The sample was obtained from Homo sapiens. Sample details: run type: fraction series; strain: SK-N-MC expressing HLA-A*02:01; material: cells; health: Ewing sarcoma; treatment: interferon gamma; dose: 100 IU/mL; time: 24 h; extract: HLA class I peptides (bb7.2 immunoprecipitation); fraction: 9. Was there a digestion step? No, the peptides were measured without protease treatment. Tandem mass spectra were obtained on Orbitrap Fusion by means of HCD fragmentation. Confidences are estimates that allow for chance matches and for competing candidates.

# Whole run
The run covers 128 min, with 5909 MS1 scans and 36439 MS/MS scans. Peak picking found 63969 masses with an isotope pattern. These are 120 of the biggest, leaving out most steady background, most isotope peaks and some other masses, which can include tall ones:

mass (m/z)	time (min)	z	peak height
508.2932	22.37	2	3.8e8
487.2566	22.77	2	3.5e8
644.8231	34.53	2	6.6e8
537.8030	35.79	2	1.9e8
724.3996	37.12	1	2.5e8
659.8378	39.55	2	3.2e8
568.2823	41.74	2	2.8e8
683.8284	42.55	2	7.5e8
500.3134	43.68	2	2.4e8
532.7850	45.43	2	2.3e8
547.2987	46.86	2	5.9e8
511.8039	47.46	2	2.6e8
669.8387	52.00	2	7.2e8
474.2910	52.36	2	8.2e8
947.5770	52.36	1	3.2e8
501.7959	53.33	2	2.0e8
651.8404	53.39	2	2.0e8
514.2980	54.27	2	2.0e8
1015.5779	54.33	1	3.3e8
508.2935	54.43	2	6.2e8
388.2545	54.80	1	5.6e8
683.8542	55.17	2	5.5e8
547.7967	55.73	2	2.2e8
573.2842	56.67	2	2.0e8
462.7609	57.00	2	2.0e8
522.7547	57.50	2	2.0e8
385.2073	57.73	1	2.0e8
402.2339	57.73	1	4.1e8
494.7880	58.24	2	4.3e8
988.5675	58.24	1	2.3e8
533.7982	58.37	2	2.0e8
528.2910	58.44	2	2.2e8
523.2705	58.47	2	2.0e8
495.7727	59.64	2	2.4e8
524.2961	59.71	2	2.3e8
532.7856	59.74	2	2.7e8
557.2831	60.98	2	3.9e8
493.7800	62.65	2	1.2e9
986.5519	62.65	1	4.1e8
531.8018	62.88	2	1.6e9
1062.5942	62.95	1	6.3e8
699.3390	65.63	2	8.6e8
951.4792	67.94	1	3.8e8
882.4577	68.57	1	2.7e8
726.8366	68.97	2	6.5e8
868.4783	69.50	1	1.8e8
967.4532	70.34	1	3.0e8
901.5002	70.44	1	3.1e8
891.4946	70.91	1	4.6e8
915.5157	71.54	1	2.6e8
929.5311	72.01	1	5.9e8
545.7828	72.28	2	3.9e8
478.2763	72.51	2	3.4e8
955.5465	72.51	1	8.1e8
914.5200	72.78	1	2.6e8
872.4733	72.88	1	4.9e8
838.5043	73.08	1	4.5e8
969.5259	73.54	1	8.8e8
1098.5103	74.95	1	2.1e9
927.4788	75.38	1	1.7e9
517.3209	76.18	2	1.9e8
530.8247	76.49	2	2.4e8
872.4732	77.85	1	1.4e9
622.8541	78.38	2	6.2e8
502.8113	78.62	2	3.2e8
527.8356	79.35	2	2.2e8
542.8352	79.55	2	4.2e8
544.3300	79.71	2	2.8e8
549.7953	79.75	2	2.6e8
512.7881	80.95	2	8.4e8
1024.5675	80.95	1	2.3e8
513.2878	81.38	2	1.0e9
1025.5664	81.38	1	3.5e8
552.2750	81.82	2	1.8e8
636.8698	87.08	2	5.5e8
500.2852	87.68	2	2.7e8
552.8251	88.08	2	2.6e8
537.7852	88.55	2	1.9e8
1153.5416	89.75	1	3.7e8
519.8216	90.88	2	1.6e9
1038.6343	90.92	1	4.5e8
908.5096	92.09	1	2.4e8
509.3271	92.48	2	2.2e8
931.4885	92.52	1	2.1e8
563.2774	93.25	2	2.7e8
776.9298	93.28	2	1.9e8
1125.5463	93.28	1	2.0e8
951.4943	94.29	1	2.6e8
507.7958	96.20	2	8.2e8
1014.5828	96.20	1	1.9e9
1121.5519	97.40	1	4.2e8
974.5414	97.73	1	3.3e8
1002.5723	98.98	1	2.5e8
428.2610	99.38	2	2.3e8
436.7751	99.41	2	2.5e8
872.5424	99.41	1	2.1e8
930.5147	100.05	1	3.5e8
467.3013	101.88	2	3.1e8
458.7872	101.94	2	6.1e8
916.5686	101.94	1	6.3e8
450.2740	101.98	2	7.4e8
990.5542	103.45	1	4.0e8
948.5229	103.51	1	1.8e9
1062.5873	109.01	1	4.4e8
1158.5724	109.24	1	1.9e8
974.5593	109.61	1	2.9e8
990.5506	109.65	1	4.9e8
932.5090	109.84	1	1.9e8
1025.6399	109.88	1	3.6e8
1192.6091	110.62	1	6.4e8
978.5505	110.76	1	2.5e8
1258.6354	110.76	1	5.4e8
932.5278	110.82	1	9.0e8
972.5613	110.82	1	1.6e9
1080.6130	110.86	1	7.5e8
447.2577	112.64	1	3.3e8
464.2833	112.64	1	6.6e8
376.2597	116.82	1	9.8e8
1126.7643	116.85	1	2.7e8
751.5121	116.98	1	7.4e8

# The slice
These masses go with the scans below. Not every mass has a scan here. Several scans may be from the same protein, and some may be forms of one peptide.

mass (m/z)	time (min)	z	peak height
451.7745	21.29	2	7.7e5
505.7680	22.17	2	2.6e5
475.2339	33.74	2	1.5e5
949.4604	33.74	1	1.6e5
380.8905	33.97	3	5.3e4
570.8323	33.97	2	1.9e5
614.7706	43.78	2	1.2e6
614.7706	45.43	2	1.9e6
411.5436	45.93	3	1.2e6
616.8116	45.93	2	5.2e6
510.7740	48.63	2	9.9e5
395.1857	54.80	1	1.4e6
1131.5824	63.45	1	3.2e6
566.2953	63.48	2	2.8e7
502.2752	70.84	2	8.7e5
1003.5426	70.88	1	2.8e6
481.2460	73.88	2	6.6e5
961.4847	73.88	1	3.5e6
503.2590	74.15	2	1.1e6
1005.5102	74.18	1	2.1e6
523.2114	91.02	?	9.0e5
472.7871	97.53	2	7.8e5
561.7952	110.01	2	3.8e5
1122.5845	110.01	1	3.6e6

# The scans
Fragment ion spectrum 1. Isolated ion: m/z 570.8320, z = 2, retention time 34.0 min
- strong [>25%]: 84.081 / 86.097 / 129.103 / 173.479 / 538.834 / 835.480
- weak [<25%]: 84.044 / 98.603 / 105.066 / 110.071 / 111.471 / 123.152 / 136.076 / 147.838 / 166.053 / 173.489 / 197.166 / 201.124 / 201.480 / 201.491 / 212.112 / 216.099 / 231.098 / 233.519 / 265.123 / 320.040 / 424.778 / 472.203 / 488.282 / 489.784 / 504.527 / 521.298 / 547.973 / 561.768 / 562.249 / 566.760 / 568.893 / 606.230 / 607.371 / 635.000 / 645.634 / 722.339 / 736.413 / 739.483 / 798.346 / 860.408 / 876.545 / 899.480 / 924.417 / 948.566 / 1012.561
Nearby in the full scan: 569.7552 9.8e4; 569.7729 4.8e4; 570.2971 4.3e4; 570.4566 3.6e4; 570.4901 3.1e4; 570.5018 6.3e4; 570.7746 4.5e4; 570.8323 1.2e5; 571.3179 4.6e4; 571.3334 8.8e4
Leading candidate: KLVERLHM(ox)V
How sure: high
Protein: SWI/SNF-related matrix-associated actin-dependent regulator of chromatin subfamily A member 5 (SMARCA5, O60264)
Peak labels:
m/z 84.04: E-H2O immonium
m/z 84.08: K-NH3 immonium
m/z 86.10: L/I immonium
m/z 110.07: H immonium
m/z 201.12: y(2)-CH4SO
m/z 265.12: y(2)
m/z 538.83: prec-CH4SO++
m/z 607.37: y(5)-CH4SO
m/z 736.41: y(6)-CH4SO
m/z 739.48: b(6)
m/z 835.48: y(7)-CH4SO
m/z 876.55: b(7)
m/z 899.48: y(7)
m/z 948.57: y(8)-CH4SO
m/z 1012.56: y(8)

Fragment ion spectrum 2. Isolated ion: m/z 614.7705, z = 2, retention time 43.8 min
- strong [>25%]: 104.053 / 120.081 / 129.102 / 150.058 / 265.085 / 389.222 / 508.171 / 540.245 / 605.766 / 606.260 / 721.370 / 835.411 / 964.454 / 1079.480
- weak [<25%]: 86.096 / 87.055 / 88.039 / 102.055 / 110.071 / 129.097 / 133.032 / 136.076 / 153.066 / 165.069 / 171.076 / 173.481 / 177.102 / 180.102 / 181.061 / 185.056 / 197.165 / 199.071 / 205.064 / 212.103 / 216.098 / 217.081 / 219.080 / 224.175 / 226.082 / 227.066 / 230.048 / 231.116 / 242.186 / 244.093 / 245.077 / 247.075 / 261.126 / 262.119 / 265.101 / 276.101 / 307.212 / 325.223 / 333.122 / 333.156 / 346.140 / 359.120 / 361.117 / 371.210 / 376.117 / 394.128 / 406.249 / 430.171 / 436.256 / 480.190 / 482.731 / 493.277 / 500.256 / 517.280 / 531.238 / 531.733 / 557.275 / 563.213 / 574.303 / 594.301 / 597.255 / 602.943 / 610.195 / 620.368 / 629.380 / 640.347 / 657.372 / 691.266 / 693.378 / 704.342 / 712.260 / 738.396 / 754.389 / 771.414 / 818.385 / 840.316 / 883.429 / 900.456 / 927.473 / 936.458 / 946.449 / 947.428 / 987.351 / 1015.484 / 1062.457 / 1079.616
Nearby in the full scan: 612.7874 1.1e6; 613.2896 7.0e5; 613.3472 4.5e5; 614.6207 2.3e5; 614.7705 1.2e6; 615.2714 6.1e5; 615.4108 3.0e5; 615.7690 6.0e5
Leading candidate: KLM(ox)QGFNEDM
How sure: very high
Protein: Histone acetyltransferase type B catalytic subunit (HAT1, O14929)
Peak labels:
m/z 86.10: L/I immonium
m/z 87.06: N immonium
m/z 88.04: D immonium
m/z 102.06: E immonium
m/z 104.05: M immonium
m/z 120.08: F immonium
m/z 150.06: y(1)
m/z 216.10: int. NE-CO
m/z 217.08: int. ED-CO
m/z 224.18: b(2)-H2O
m/z 226.08: int. NE-H2O
m/z 227.07: int. ED-H2O
m/z 242.19: b(2)
m/z 244.09: int. NE
m/z 245.08: int. ED
m/z 247.08: y(2)-H2O
m/z 261.13: int. LM(ox)
m/z 262.12: int. FN
m/z 265.09: y(2)
m/z 276.10: int. M(ox)Q
m/z 325.22: b(3)-CH4SO
m/z 333.12: int. M(ox)QG
m/z 333.16: int. QGF
m/z 359.12: int. NED
m/z 371.21: b(3)-H2O
m/z 376.12: y(3)-H2O
m/z 389.22: b(3)
m/z 394.13: y(3)
m/z 480.19: int. M(ox)QGF
m/z 482.73: b(8)++
m/z 500.26: b(4)-NH3
m/z 508.17: y(4)
m/z 517.28: b(4)
m/z 531.24: b(9)-H2O++
m/z 531.73: b(9)-NH3++
m/z 540.25: b(9)++
m/z 557.28: b(5)-NH3
m/z 574.30: b(5)
m/z 605.77: prec-H2O++
m/z 606.26: prec-NH3++
m/z 657.37: b(6)-CH4SO
m/z 693.38: a(6)
m/z 704.34: b(6)-NH3
m/z 712.26: y(6)
m/z 721.37: b(6)
m/z 771.41: b(7)-CH4SO
m/z 818.39: b(7)-NH3
m/z 835.41: b(7)
m/z 840.32: y(7)
m/z 900.46: b(8)-CH4SO
m/z 936.46: a(8)
m/z 946.45: b(8)-H2O
m/z 947.43: b(8)-NH3
m/z 964.45: b(8)
m/z 987.35: y(8)
m/z 1015.48: b(9)-CH4SO
m/z 1062.46: b(9)-NH3
m/z 1079.48: b(9)

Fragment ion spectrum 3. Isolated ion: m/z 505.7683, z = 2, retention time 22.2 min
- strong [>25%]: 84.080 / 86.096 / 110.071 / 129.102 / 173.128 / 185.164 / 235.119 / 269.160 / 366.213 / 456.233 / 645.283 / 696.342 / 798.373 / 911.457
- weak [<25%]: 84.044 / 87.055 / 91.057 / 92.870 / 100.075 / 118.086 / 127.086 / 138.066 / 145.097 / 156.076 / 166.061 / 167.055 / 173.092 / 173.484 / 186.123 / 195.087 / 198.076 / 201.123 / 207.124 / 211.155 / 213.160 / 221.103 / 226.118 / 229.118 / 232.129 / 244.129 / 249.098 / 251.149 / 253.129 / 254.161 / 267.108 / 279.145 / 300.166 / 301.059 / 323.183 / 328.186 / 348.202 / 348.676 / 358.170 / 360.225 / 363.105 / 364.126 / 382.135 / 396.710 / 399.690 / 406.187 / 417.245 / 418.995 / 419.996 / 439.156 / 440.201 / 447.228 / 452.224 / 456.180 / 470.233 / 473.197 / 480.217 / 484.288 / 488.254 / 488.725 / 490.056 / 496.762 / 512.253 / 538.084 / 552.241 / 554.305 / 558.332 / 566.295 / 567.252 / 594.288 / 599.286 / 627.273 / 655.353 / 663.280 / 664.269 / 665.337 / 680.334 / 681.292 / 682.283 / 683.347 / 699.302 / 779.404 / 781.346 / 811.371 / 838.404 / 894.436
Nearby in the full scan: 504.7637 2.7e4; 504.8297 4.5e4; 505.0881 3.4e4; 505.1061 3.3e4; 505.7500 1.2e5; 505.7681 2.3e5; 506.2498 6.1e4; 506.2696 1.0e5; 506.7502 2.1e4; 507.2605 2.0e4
Leading candidate: VLDEHGKNV
How sure: very high
Protein: Serine incorporator 5 (SERINC5, Q86VE9)
Peak labels:
m/z 84.04: E-H2O immonium
m/z 84.08: K-NH3 immonium
m/z 86.10: L/I immonium
m/z 87.06: N immonium
m/z 100.08: y(1)-H2O
m/z 110.07: H immonium
m/z 118.09: y(1)
m/z 185.16: a(2)
m/z 213.16: b(2)
m/z 232.13: y(2)
m/z 300.17: int. GKN
m/z 323.18: int. HGK
m/z 328.19: b(3)
m/z 360.23: y(3)
m/z 364.13: int. DEH-H2O
m/z 382.14: int. DEH
m/z 399.69: y(7)++
m/z 417.25: y(4)
m/z 439.16: int. DEHG
m/z 447.23: b(8)++
m/z 452.22: int. EHGK
m/z 456.23: y(8)++
m/z 496.76: prec-H2O++
m/z 554.31: y(5)
m/z 566.30: a(5)
m/z 594.29: b(5)
m/z 665.34: y(6)-H2O
m/z 683.35: y(6)
m/z 779.40: b(7)
m/z 781.35: y(7)-NH3
m/z 798.37: y(7)
m/z 894.44: y(8)-NH3
m/z 911.46: y(8)

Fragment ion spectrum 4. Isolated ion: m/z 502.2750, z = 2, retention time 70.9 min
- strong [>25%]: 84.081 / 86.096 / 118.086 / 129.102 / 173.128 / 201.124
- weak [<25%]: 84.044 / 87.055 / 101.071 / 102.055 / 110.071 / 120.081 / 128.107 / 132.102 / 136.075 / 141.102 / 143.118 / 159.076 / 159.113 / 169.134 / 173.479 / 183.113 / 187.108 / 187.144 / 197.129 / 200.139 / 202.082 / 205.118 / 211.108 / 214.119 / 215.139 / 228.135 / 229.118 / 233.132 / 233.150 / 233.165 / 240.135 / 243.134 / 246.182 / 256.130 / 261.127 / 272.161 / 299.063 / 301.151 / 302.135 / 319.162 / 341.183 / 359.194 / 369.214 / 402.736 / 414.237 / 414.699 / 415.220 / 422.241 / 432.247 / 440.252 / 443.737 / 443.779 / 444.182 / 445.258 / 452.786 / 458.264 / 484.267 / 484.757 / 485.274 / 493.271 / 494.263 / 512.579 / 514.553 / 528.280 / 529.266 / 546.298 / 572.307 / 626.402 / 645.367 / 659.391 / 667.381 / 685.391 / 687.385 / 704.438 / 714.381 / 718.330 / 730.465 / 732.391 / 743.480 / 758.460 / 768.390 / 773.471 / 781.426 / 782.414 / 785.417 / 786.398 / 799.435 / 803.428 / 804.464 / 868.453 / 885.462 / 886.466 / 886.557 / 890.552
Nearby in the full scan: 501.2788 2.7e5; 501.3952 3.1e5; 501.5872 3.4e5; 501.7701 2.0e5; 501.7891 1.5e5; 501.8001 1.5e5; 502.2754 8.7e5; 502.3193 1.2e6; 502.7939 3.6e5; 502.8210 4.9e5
Leading candidate: SLASVNLNSV
How sure: very high
Protein: Forkhead box protein J3 (FOXJ3, Q9UPW0)
Peak labels:
m/z 86.10: L/I immonium
m/z 87.06: N immonium
m/z 118.09: y(1)
m/z 159.08: int. AS
m/z 173.13: a(2)
m/z 183.11: b(2)-H2O
m/z 187.11: y(2)-H2O
m/z 200.14: int. NL-CO
m/z 201.12: b(2)
m/z 202.08: int. NS
m/z 205.12: y(2)
m/z 214.12: int. VN
m/z 228.14: int. NL
m/z 272.16: b(3)
m/z 301.15: y(3)-H2O
m/z 302.14: y(3)-NH3
m/z 319.16: y(3)
m/z 341.18: b(4)-H2O
m/z 359.19: b(4)
m/z 414.24: y(4)-H2O
m/z 415.22: y(4)-NH3
m/z 432.25: y(4)
m/z 440.25: b(5)-H2O
m/z 458.26: b(5)
m/z 493.27: prec-H2O++
m/z 528.28: y(5)-H2O
m/z 529.27: y(5)-NH3
m/z 572.31: b(6)
m/z 645.37: y(6)
m/z 667.38: b(7)-H2O
m/z 685.39: b(7)
m/z 714.38: y(7)-H2O
m/z 732.39: y(7)
m/z 781.43: b(8)-H2O
m/z 782.41: b(8)-NH3
m/z 785.42: y(8)-H2O
m/z 786.40: y(8)-NH3
m/z 799.44: b(8)
m/z 803.43: y(8)
m/z 868.45: b(9)-H2O
m/z 886.47: b(9)

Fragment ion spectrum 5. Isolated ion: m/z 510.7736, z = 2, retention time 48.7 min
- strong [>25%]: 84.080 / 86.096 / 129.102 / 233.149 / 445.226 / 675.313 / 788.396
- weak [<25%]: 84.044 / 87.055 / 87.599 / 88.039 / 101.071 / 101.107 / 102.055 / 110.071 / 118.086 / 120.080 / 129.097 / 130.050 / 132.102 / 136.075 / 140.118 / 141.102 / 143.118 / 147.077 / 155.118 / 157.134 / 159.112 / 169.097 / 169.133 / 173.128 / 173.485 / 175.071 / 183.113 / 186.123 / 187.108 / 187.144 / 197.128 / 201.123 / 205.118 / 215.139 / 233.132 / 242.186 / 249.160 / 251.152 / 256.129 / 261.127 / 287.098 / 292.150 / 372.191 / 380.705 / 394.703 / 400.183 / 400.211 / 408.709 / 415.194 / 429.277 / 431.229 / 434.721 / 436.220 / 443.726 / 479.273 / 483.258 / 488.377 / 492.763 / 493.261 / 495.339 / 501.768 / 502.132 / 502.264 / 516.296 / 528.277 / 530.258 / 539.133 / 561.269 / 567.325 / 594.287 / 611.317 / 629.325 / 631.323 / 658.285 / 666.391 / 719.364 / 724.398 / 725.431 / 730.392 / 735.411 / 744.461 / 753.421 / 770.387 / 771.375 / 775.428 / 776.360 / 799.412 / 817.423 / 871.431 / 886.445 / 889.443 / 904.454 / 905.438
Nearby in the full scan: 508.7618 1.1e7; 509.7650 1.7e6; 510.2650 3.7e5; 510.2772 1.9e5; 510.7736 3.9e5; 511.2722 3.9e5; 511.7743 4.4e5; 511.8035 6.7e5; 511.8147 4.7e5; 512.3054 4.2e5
Leading candidate: M(ox)LKGDNITL
How sure: very high
Protein: Small nuclear ribonucleoprotein E (SNRPE, P62304)
Peak labels:
m/z 84.08: K-NH3 immonium
m/z 86.10: L/I immonium
m/z 87.06: N immonium
m/z 88.04: D immonium
m/z 101.11: K immonium
m/z 132.10: y(1)
m/z 186.12: int. KG
m/z 197.13: b(2)-CH4SO
m/z 215.14: y(2)-H2O
m/z 233.13: a(2)
m/z 233.15: y(2)
m/z 242.19: int. LK
m/z 261.13: b(2)
m/z 287.10: int. GDN
m/z 372.19: b(3)-NH3
m/z 394.70: b(7)++
m/z 400.18: int. GDNI
m/z 415.19: int. KGDN
m/z 436.22: b(8)-H2O++
m/z 445.23: b(8)++
m/z 501.77: prec-H2O++
m/z 502.26: prec-NH3++
m/z 561.27: b(5)
m/z 611.32: b(6)-CH4SO
m/z 658.29: b(6)-NH3
m/z 675.31: b(6)
m/z 724.40: b(7)-CH4SO
m/z 770.39: b(7)-H2O
m/z 771.38: b(7)-NH3
m/z 788.40: b(7)
m/z 871.43: b(8)-H2O
m/z 889.44: b(8)

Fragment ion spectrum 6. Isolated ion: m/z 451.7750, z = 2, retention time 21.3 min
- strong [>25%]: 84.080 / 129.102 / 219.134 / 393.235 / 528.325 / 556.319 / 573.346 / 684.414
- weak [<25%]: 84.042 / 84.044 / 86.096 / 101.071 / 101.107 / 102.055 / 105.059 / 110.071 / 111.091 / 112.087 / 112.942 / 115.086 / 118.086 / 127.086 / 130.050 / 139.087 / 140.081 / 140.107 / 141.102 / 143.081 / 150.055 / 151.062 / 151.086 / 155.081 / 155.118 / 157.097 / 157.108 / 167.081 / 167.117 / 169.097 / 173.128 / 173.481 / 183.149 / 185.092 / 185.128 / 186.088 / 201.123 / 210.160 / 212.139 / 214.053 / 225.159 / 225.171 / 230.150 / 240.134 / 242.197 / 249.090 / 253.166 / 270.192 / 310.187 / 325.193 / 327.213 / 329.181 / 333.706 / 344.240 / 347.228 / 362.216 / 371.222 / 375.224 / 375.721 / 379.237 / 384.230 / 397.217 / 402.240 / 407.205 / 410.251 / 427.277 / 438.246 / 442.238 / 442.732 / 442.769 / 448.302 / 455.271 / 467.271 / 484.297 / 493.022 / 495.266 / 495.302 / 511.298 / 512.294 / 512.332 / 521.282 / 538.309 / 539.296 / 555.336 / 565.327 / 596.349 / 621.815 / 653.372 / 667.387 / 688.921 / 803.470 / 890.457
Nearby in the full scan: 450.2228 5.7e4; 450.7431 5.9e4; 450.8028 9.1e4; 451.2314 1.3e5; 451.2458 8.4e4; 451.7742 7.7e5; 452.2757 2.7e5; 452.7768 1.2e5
Leading candidate: RIGQTKTV
How sure: high
Protein: SWI/SNF-related matrix-associated actin-dependent regulator of chromatin subfamily A member 5 (SMARCA5, O60264)
Peak labels:
m/z 84.04: Q-NH3 immonium
m/z 84.08: K-NH3 immonium
m/z 86.10: L/I immonium
m/z 101.07: Q immonium
m/z 101.11: K immonium
m/z 112.09: R-NH3 immonium
m/z 118.09: y(1)
m/z 201.12: y(2)-H2O
m/z 219.13: y(2)
m/z 242.20: a(2)
m/z 253.17: b(2)-NH3
m/z 270.19: b(2)
m/z 310.19: b(3)-NH3
m/z 327.21: b(3)
m/z 333.71: b(6)-H2O++
m/z 347.23: y(3)
m/z 384.23: b(7)-H2O++
m/z 393.24: b(7)++
m/z 427.28: a(4)
m/z 438.25: b(4)-NH3
m/z 442.77: prec-H2O++
m/z 455.27: b(4)
m/z 528.33: a(5)
m/z 538.31: b(5)-H2O
m/z 539.30: b(5)-NH3
m/z 556.32: b(5)
m/z 667.39: b(6)-NH3
m/z 684.41: b(6)

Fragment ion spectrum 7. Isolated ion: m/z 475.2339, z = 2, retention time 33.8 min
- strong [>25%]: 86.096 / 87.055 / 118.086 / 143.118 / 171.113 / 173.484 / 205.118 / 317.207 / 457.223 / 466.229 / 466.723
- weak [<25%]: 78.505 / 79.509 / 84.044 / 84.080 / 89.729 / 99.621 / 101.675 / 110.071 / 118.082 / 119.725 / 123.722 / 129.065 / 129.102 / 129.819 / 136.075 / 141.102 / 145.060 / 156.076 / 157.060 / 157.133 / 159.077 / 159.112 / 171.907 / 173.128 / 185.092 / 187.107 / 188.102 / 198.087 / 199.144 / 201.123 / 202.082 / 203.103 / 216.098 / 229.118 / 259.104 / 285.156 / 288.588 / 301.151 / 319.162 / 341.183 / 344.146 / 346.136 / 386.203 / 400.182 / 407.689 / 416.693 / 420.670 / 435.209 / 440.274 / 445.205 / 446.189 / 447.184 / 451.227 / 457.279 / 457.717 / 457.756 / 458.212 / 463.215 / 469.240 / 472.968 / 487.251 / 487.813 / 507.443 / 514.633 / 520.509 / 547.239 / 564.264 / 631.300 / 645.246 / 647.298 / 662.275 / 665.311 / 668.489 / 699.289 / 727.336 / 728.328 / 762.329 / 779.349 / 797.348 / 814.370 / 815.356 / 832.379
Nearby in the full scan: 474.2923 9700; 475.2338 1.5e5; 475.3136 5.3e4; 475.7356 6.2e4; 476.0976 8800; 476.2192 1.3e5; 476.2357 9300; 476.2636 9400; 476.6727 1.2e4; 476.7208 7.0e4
Leading candidate: GLNTTGSNSV
How sure: very high
Protein: Forkhead box protein J3 (FOXJ3, Q9UPW0)
Peak labels:
m/z 86.10: L/I immonium
m/z 87.06: N immonium
m/z 118.09: y(1)
m/z 143.12: a(2)
m/z 145.06: int. GS
m/z 159.08: int. TG
m/z 171.11: b(2)
m/z 185.09: int. TT-H2O
m/z 187.11: y(2)-H2O
m/z 188.10: int. NT-CO
m/z 198.09: int. NT-H2O
m/z 202.08: int. SN
m/z 203.10: int. TT
m/z 205.12: y(2)
m/z 216.10: int. NT
m/z 259.10: int. GSN
m/z 285.16: b(3)
m/z 301.15: y(3)-H2O
m/z 319.16: y(3)
m/z 346.14: int. GSNS
m/z 386.20: b(4)
m/z 445.21: y(5)-H2O
m/z 446.19: y(5)-NH3
m/z 463.22: y(5)
m/z 466.23: prec-H2O++
m/z 466.72: prec-NH3++
m/z 469.24: b(5)-H2O
m/z 487.25: b(5)
m/z 547.24: y(6)-NH3
m/z 564.26: y(6)
m/z 631.30: b(7)
m/z 647.30: y(7)-H2O
m/z 665.31: y(7)
m/z 727.34: b(8)-H2O
m/z 762.33: y(8)-NH3
m/z 779.35: y(8)
m/z 814.37: b(9)-H2O
m/z 815.36: b(9)-NH3
m/z 832.38: b(9)

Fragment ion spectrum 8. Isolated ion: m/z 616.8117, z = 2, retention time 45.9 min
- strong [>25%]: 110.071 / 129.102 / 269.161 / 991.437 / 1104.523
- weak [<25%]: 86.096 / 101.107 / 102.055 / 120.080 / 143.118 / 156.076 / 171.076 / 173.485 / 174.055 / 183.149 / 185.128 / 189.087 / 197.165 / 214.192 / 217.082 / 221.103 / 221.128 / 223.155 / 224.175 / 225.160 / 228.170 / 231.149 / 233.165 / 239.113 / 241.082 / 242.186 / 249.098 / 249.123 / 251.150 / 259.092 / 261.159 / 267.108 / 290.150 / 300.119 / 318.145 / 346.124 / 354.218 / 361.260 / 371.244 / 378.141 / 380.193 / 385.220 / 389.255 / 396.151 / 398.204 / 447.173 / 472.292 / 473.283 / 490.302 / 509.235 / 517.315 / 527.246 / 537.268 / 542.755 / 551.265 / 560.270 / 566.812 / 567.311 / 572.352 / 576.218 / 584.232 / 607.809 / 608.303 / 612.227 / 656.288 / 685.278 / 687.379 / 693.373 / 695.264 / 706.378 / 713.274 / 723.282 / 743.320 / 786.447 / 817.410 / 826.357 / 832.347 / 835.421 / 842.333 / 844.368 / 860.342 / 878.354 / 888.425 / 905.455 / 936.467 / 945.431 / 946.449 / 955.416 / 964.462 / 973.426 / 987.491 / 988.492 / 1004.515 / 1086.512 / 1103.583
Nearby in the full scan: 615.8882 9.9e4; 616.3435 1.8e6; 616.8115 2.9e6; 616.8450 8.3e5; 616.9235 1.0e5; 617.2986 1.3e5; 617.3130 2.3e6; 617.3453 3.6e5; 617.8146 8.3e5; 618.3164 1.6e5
Leading candidate: KLFTSEEEHL
How sure: very high
Protein: Zinc finger and BTB domain-containing protein 40 (ZBTB40, Q9NUA8)
Peak labels:
m/z 86.10: L/I immonium
m/z 101.11: a(1)
m/z 102.06: E immonium
m/z 110.07: H immonium
m/z 120.08: F immonium
m/z 171.08: int. TS-H2O
m/z 189.09: int. TS
m/z 214.19: a(2)
m/z 217.08: int. SE
m/z 221.13: int. FT-CO
m/z 224.18: b(2)-H2O
m/z 225.16: b(2)-NH3
m/z 233.17: int. LF-CO
m/z 239.11: int. EH-CO
m/z 241.08: int. EE-H2O
m/z 242.19: b(2)
m/z 249.10: int. EH-H2O
m/z 249.12: int. FT
m/z 251.15: y(2)-H2O
m/z 259.09: int. EE
m/z 261.16: int. LF
m/z 267.11: int. EH
m/z 269.16: y(2)
m/z 346.12: int. SEE
m/z 361.26: a(3)
m/z 371.24: b(3)-H2O
m/z 378.14: int. EEH-H2O
m/z 380.19: y(3)-H2O
m/z 389.26: b(3)
m/z 396.15: int. EEH
m/z 398.20: y(3)
m/z 447.17: int. TSEE
m/z 472.29: b(4)-H2O
m/z 490.30: b(4)
m/z 509.24: y(4)-H2O
m/z 527.25: y(4)
m/z 542.76: b(9)-NH3++
m/z 551.27: b(9)++
m/z 607.81: prec-H2O++
m/z 608.30: prec-NH3++
m/z 656.29: y(5)
m/z 706.38: b(6)
m/z 743.32: y(6)
m/z 817.41: b(7)-H2O
m/z 826.36: y(7)-H2O
m/z 835.42: b(7)
m/z 844.37: y(7)
m/z 936.47: a(8)
m/z 946.45: b(8)-H2O
m/z 964.46: b(8)
m/z 973.43: y(8)-H2O
m/z 991.44: y(8)
m/z 1086.51: y(9)-H2O
m/z 1104.52: y(9)

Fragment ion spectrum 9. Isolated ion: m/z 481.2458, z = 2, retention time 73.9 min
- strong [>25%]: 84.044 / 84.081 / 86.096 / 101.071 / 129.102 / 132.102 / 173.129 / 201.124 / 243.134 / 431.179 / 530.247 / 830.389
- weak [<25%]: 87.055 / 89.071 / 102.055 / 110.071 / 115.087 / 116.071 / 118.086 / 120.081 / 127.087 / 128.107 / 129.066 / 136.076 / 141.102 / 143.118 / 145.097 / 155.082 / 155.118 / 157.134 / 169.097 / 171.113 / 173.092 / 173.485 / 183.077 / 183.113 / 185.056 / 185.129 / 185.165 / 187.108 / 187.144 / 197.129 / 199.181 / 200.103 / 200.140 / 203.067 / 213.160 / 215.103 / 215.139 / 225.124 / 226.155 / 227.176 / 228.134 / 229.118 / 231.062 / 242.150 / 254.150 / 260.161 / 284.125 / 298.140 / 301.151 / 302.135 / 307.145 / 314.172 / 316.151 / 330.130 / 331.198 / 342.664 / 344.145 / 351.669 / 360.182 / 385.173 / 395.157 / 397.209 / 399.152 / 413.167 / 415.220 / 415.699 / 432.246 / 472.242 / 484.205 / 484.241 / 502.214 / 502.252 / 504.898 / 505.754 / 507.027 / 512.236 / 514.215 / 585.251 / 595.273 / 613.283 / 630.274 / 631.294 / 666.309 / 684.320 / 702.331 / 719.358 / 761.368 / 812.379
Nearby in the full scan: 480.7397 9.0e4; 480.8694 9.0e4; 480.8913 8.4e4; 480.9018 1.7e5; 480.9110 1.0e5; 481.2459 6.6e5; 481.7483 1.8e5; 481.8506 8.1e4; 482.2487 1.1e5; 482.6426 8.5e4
Leading candidate: SLDDVTAQL
How sure: very high
Protein: Ras-associated and pleckstrin homology domains-containing protein 1 (RAPH1, Q70E73)
Peak labels:
m/z 84.04: Q-NH3 immonium
m/z 86.10: L/I immonium
m/z 101.07: Q immonium
m/z 132.10: y(1)
m/z 145.10: int. TA-CO
m/z 155.08: int. TA-H2O
m/z 173.09: int. TA
m/z 173.13: a(2)
m/z 183.11: b(2)-H2O
m/z 187.11: int. DV-CO
m/z 200.10: int. AQ
m/z 201.12: b(2)
m/z 203.07: int. DD-CO
m/z 215.10: int. DV
m/z 229.12: int. LD
m/z 231.06: int. DD
m/z 242.15: y(2)-H2O
m/z 243.13: y(2)-NH3
m/z 260.16: y(2)
m/z 298.14: b(3)-H2O
m/z 301.15: int. TAQ
m/z 314.17: y(3)-NH3
m/z 316.15: b(3)
m/z 330.13: int. DDV
m/z 331.20: y(3)
m/z 344.15: int. LDD
m/z 413.17: b(4)-H2O
m/z 415.22: y(4)-NH3
m/z 431.18: b(4)
m/z 432.25: y(4)
m/z 472.24: prec-H2O++
m/z 502.25: a(5)
m/z 512.24: b(5)-H2O
m/z 530.25: b(5)
m/z 613.28: b(6)-H2O
m/z 631.29: b(6)
m/z 684.32: b(7)-H2O
m/z 702.33: b(7)
m/z 761.37: y(7)
m/z 812.38: b(8)-H2O
m/z 830.39: b(8)

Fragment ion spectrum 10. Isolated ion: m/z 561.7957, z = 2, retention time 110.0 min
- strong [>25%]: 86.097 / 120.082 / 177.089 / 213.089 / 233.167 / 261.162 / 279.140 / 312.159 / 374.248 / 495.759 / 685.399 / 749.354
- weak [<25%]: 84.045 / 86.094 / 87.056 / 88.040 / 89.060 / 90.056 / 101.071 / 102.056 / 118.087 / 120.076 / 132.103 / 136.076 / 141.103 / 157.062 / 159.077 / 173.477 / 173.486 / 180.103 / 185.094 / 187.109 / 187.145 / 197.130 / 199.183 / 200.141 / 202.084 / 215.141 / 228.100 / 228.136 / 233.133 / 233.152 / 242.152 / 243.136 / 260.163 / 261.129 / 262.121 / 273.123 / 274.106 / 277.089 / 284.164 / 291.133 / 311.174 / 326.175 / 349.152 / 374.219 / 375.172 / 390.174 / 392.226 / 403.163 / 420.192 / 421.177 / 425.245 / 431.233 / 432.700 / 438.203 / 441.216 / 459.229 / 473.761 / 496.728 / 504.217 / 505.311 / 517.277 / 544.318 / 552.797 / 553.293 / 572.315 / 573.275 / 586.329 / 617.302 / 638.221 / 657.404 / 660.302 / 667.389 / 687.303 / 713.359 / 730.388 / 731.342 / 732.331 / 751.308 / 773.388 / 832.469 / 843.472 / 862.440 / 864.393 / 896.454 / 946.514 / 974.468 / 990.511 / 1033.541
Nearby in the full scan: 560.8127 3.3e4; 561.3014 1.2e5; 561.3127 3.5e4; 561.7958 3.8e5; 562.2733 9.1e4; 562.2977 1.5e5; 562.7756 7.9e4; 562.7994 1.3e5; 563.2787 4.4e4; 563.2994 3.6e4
Leading candidate: FLLPDVFNSA
How sure: very high
Protein: SWI/SNF-related matrix-associated actin-dependent regulator of chromatin subfamily A member 5 (SMARCA5, O60264) (or a close relative)
Peak labels:
m/z 86.10: L/I immonium
m/z 87.06: N immonium
m/z 88.04: D immonium
m/z 90.06: y(1)
m/z 120.08: F immonium
m/z 159.08: y(2)-H2O
m/z 177.09: y(2)
m/z 185.09: int. PD-CO
m/z 202.08: int. NS
m/z 213.09: int. PD
m/z 233.17: a(2)
m/z 261.16: b(2)
m/z 262.12: int. FN
m/z 273.12: y(3)-H2O
m/z 274.11: y(3)-NH3
m/z 291.13: y(3)
m/z 312.16: int. PDV
m/z 326.18: int. LPD
m/z 349.15: int. FNS
m/z 374.25: b(3)
m/z 420.19: y(4)-H2O
m/z 421.18: y(4)-NH3
m/z 425.25: int. LPDV
m/z 438.20: y(4)
m/z 459.23: int. PDVF
m/z 552.80: prec-H2O++
m/z 553.29: prec-NH3++
m/z 573.28: int. PDVFN
m/z 586.33: b(5)
m/z 657.40: a(6)
m/z 660.30: int. PDVFNS
m/z 667.39: b(6)-H2O
m/z 685.40: b(6)
m/z 731.34: y(7)-H2O
m/z 732.33: y(7)-NH3
m/z 749.35: y(7)
m/z 832.47: b(7)
m/z 862.44: y(8)
m/z 946.51: b(8)
m/z 1033.54: b(9)

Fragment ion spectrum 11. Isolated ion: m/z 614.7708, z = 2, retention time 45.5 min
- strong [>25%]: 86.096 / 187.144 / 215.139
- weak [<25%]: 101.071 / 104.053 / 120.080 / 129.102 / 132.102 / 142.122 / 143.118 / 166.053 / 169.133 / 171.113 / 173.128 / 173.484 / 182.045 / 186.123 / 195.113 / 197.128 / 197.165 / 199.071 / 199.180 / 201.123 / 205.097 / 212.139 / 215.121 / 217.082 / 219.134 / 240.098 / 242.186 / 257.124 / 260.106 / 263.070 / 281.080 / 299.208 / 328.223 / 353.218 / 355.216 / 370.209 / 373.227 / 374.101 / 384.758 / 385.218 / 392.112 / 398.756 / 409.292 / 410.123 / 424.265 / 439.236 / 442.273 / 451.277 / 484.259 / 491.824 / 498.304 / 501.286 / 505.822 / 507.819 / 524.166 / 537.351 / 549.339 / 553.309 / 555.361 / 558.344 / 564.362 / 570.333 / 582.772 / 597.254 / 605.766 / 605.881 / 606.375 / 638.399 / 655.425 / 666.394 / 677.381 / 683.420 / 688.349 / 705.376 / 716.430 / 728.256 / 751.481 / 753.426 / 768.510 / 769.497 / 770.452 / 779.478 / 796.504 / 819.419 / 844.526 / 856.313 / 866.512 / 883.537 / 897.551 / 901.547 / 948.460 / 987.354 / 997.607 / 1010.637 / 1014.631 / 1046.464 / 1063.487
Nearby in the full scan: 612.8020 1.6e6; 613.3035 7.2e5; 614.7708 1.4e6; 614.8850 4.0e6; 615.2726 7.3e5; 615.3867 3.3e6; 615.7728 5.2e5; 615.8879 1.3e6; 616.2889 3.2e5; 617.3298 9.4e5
Leading candidate: KLMQGFNEDM(ox)
How sure: very high
Protein: Histone acetyltransferase type B catalytic subunit (HAT1, O14929)
Peak labels:
m/z 86.10: L/I immonium
m/z 101.07: Q immonium
m/z 104.05: M immonium
m/z 120.08: F immonium
m/z 166.05: y(1)
m/z 217.08: y(2)-CH4SO
m/z 242.19: b(2)
m/z 263.07: y(2)-H2O
m/z 281.08: y(2)
m/z 355.22: b(3)-H2O
m/z 373.23: b(3)
m/z 392.11: y(3)-H2O
m/z 410.12: y(3)
m/z 484.26: b(4)-NH3
m/z 501.29: b(4)
m/z 524.17: y(4)
m/z 582.77: prec-CH4SO++
m/z 605.77: prec-H2O++
m/z 677.38: a(6)
m/z 688.35: b(6)-NH3
m/z 705.38: b(6)
m/z 728.26: y(6)
m/z 819.42: b(7)
m/z 856.31: y(7)
m/z 948.46: b(8)
m/z 987.35: y(8)
m/z 1046.46: b(9)-NH3
m/z 1063.49: b(9)
Probably mixed in: TLIGKKQQISL, charge 2, m/z 614.89; its peaks: y(1) 132.10, b(2) 215.14, y(2) 219.13, b(3) 328.22, y(6) 716.43, b(7) 769.50, y(7) 844.53, b(8) 897.55, y(8) 901.55, b(9) 1010.64, y(9) 1014.63

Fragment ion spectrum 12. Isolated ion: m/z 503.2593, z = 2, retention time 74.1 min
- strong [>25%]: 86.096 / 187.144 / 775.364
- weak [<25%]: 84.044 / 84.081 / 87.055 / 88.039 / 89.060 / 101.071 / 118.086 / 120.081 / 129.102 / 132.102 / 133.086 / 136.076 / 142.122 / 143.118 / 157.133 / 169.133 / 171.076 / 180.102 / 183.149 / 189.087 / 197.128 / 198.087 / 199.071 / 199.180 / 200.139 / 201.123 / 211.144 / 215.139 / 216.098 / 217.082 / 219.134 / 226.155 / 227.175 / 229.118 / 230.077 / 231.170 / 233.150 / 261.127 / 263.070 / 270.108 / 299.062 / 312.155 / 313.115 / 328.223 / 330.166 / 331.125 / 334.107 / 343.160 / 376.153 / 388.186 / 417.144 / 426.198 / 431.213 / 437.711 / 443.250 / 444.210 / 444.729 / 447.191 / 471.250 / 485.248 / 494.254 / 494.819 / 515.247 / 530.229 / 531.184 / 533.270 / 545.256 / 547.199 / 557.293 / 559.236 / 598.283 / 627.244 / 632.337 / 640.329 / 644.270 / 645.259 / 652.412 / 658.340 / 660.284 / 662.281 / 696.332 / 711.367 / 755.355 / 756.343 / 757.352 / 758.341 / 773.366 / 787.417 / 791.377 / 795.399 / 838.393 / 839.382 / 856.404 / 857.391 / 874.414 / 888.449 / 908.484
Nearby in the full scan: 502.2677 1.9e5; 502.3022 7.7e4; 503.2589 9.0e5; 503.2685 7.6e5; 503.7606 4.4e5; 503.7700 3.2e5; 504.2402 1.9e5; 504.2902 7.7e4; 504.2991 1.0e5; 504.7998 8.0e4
Leading candidate: TLLDNTDTI
How sure: very high
Protein: Zinc finger and BTB domain-containing protein 40 (ZBTB40, Q9NUA8)
Peak labels:
m/z 86.10: L/I immonium
m/z 87.06: N immonium
m/z 88.04: D immonium
m/z 132.10: y(1)
m/z 187.14: a(2)
m/z 189.09: int. TD-CO
m/z 197.13: b(2)-H2O
m/z 198.09: int. NT-H2O
m/z 199.07: int. TD-H2O
m/z 199.18: int. LL-CO
m/z 201.12: int. LD-CO
m/z 215.14: b(2)
m/z 216.10: int. NT
m/z 217.08: int. TD
m/z 227.18: int. LL
m/z 229.12: int. LD
m/z 230.08: int. DN
m/z 233.15: y(2)
m/z 313.12: int. DNT-H2O
m/z 328.22: b(3)
m/z 330.17: y(3)-H2O
m/z 331.13: int. DNT
m/z 343.16: int. LDN
m/z 431.21: y(4)-H2O
m/z 443.25: b(4)
m/z 444.21: int. LDNT
m/z 494.25: prec-H2O++
m/z 545.26: y(5)-H2O
m/z 557.29: b(5)
m/z 640.33: b(6)-H2O
m/z 658.34: b(6)
m/z 660.28: y(6)-H2O
m/z 755.36: b(7)-H2O
m/z 756.34: b(7)-NH3
m/z 773.37: b(7)
m/z 791.38: y(7)
m/z 856.40: b(8)-H2O
m/z 857.39: b(8)-NH3
m/z 874.41: b(8)

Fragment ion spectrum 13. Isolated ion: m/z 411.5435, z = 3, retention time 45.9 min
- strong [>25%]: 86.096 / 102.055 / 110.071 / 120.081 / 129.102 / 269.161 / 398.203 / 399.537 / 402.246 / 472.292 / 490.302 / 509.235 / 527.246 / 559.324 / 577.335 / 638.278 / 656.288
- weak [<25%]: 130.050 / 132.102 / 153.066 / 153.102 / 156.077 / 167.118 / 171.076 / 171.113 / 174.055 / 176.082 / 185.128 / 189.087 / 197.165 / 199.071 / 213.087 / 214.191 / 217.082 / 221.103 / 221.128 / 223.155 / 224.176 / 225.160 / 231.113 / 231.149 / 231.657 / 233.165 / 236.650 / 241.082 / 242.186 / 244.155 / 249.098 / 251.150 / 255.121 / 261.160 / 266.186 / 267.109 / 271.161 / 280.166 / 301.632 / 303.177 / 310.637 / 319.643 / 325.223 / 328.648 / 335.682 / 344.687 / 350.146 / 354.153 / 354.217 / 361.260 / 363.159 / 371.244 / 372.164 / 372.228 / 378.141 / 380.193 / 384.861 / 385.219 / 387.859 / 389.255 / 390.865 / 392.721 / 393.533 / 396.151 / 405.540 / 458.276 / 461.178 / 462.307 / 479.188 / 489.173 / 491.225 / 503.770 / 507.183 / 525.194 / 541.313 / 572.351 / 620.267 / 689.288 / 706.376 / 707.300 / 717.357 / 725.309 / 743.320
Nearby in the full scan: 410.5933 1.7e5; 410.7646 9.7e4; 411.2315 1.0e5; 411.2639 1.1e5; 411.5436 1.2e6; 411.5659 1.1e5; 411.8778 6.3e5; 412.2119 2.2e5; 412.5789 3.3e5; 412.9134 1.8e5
Same neutral mass as scan 8, in a different charge state and at about the same time. Shared peaks include scan 8's b(3), b(4), b(6), y(2), y(3), y(4), y(5) and y(6).
Leading candidate: KLFTSEEEHL
How sure: very high
Protein: Zinc finger and BTB domain-containing protein 40 (ZBTB40, Q9NUA8)
Peak labels:
m/z 86.10: L/I immonium
m/z 102.06: E immonium
m/z 110.07: H immonium
m/z 120.08: F immonium
m/z 132.10: y(1)
m/z 171.08: int. TS-H2O
m/z 189.09: int. TS
m/z 199.07: int. SE-H2O
m/z 214.19: a(2)
m/z 217.08: int. SE
m/z 224.18: b(2)-H2O
m/z 225.16: b(2)-NH3
m/z 233.17: int. LF-CO
m/z 236.65: b(4)-H2O++
m/z 242.19: b(2)
m/z 249.10: int. EH-H2O
m/z 251.15: y(2)-H2O
m/z 255.12: y(4)-H2O++
m/z 261.16: int. LF
m/z 267.11: int. EH
m/z 269.16: y(2)
m/z 280.17: b(5)-H2O++
m/z 319.64: y(5)-H2O++
m/z 328.65: y(5)++
m/z 344.69: b(6)-H2O++
m/z 361.26: a(3)
m/z 363.16: y(6)-H2O++
m/z 371.24: b(3)-H2O
m/z 372.16: y(6)++
m/z 372.23: b(3)-NH3
m/z 378.14: int. EEH-H2O
m/z 380.19: y(3)-H2O
m/z 389.26: b(3)
m/z 396.15: int. EEH
m/z 398.20: y(3)
m/z 405.54: prec-H2O+++
m/z 462.31: a(4)
m/z 472.29: b(4)-H2O
m/z 490.30: b(4)
m/z 509.24: y(4)-H2O
m/z 525.19: int. EEEH
m/z 527.25: y(4)
m/z 559.32: b(5)-H2O
m/z 577.34: b(5)
m/z 638.28: y(5)-H2O
m/z 656.29: y(5)
m/z 706.38: b(6)
m/z 725.31: y(6)-H2O
m/z 743.32: y(6)

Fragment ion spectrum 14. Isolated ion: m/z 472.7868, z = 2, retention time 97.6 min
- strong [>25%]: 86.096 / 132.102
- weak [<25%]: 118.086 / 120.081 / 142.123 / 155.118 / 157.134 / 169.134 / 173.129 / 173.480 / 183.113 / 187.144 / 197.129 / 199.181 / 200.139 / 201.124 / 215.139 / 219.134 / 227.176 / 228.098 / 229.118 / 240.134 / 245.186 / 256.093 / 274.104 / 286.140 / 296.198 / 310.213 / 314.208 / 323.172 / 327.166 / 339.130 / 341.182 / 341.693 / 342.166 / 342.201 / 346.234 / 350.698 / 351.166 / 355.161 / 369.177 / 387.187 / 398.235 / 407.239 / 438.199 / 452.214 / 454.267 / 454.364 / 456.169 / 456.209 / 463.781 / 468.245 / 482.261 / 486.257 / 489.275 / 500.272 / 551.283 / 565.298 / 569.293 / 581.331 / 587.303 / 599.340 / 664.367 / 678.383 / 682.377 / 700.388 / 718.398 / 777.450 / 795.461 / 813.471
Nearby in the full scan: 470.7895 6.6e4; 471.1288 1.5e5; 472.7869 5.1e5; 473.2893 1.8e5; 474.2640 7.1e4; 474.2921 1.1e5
Leading candidate: EKELVTII
How sure: moderate
Close rivals: LLDGTVTLI, very low
More than one peptide fits the precursor and some of the fragments.
Peak labels (best match):
m/z 86.10: L/I immonium
m/z 132.10: y(1)
m/z 173.13: int. VT-CO
m/z 183.11: int. VT-H2O
m/z 187.14: int. TI-CO
m/z 197.13: int. TI-H2O
m/z 201.12: int. VT
m/z 215.14: int. TI
m/z 227.18: y(2)-H2O
m/z 240.13: b(2)-H2O
m/z 245.19: y(2)
m/z 296.20: int. LVT-H2O
m/z 314.21: int. LVT
m/z 341.69: b(6)-H2O++
m/z 342.20: int. ELV
m/z 346.23: y(3)
m/z 350.70: b(6)++
m/z 369.18: b(3)-H2O
m/z 387.19: b(3)
m/z 398.24: b(7)-H2O++
m/z 407.24: b(7)++
m/z 463.78: prec-H2O++
m/z 482.26: b(4)-H2O
m/z 500.27: b(4)
m/z 581.33: b(5)-H2O
m/z 599.34: b(5)
m/z 682.38: b(6)-H2O
m/z 700.39: b(6)
m/z 795.46: b(7)-H2O
m/z 813.47: b(7)

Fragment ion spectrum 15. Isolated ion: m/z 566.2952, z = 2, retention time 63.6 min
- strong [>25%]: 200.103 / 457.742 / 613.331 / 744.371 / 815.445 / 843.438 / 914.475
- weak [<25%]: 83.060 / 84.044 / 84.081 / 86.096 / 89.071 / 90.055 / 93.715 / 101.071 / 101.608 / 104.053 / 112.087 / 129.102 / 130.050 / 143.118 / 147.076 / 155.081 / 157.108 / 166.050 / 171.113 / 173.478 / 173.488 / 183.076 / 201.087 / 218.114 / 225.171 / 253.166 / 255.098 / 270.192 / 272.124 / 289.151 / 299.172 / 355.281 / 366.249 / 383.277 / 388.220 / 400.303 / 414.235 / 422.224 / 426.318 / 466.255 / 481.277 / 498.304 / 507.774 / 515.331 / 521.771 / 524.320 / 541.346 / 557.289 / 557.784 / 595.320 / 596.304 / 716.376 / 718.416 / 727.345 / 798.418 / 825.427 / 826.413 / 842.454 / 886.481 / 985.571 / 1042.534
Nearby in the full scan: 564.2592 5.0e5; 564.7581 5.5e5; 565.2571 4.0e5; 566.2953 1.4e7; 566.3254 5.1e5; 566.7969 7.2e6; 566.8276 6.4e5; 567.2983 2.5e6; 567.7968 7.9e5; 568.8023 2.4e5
Leading candidate: RLIDDMVAQA
How sure: very high
Protein: Isocitrate dehydrogenase [NADP] cytoplasmic (IDH1, O75874)
Peak labels:
m/z 84.04: Q-NH3 immonium
m/z 86.10: L/I immonium
m/z 90.06: y(1)
m/z 101.07: Q immonium
m/z 104.05: M immonium
m/z 112.09: R-NH3 immonium
m/z 143.12: int. VA-CO
m/z 171.11: int. VA
m/z 200.10: y(2)-H2O
m/z 201.09: y(2)-NH3
m/z 218.11: y(2)
m/z 253.17: b(2)-NH3
m/z 270.19: b(2)
m/z 272.12: y(3)-NH3
m/z 289.15: y(3)
m/z 299.17: int. VAQ
m/z 355.28: a(3)
m/z 366.25: b(3)-NH3
m/z 383.28: b(3)
m/z 388.22: y(4)
m/z 422.22: b(7)++
m/z 457.74: b(8)++
m/z 481.28: b(4)-NH3
m/z 498.30: b(4)
m/z 521.77: b(9)++
m/z 557.29: prec-H2O++
m/z 557.78: prec-NH3++
m/z 595.32: b(5)-H2O
m/z 596.30: b(5)-NH3
m/z 613.33: b(5)
m/z 716.38: a(6)
m/z 727.35: b(6)-NH3
m/z 744.37: b(6)
m/z 815.45: a(7)
m/z 825.43: b(7)-H2O
m/z 826.41: b(7)-NH3
m/z 843.44: b(7)
m/z 886.48: a(8)
m/z 914.48: b(8)
m/z 1042.53: b(9)

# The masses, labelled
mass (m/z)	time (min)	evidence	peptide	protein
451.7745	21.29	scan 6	RIGQTKTV	SMARCA5
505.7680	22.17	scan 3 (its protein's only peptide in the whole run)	VLDEHGKNV	SERINC5 (rests on one peptide)
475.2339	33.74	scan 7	GLNTTGSNSV	FOXJ3
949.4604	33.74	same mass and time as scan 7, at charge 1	GLNTTGSNSV	FOXJ3
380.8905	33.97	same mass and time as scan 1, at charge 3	KLVERLHM(ox)V	SMARCA5
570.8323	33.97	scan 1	KLVERLHM(ox)V	SMARCA5
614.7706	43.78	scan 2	KLM(ox)QGFNEDM	HAT1
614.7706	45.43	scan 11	KLMQGFNEDM(ox)	HAT1
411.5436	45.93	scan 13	KLFTSEEEHL	ZBTB40
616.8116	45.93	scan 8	KLFTSEEEHL	ZBTB40
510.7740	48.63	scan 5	M(ox)LKGDNITL	SNRPE
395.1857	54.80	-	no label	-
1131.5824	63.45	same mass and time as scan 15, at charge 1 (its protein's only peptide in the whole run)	RLIDDMVAQA	IDH1 (rests on one peptide)
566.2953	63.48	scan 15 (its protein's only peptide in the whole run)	RLIDDMVAQA	IDH1 (rests on one peptide)
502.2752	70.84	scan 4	SLASVNLNSV	FOXJ3
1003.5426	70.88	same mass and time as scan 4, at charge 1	SLASVNLNSV	FOXJ3
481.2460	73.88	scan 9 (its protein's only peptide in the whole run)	SLDDVTAQL	RAPH1 (rests on one peptide)
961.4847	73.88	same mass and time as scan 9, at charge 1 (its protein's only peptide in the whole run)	SLDDVTAQL	RAPH1 (rests on one peptide)
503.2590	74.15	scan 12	TLLDNTDTI	ZBTB40
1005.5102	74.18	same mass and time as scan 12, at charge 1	TLLDNTDTI	ZBTB40
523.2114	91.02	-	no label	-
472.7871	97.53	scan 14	EKELVTII (uncertain)	-
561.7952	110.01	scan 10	FLLPDVFNSA	SMARCA5 (or a close relative)
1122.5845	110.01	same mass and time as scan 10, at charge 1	FLLPDVFNSA	SMARCA5 (or a close relative)

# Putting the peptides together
- Scans 1, 6 and 10: 3 peptides of SWI/SNF-related matrix-associated actin-dependent regulator of chromatin subfamily A member 5 (SMARCA5, O60264). These scans cover residues 353-362, 379-387 and 595-602 of its 1052 residues. 1 of the peptides could also come from a close relative.
- Scans 4 and 7: 2 peptides of Forkhead box protein J3 (FOXJ3, Q9UPW0). These scans cover residues 236-245 and 356-365 of its 622 residues.
- Scans 8, 12 and 13: 2 peptides of Zinc finger and BTB domain-containing protein 40 (ZBTB40, Q9NUA8). These scans cover residues 51-59 and 596-605 of its 1239 residues.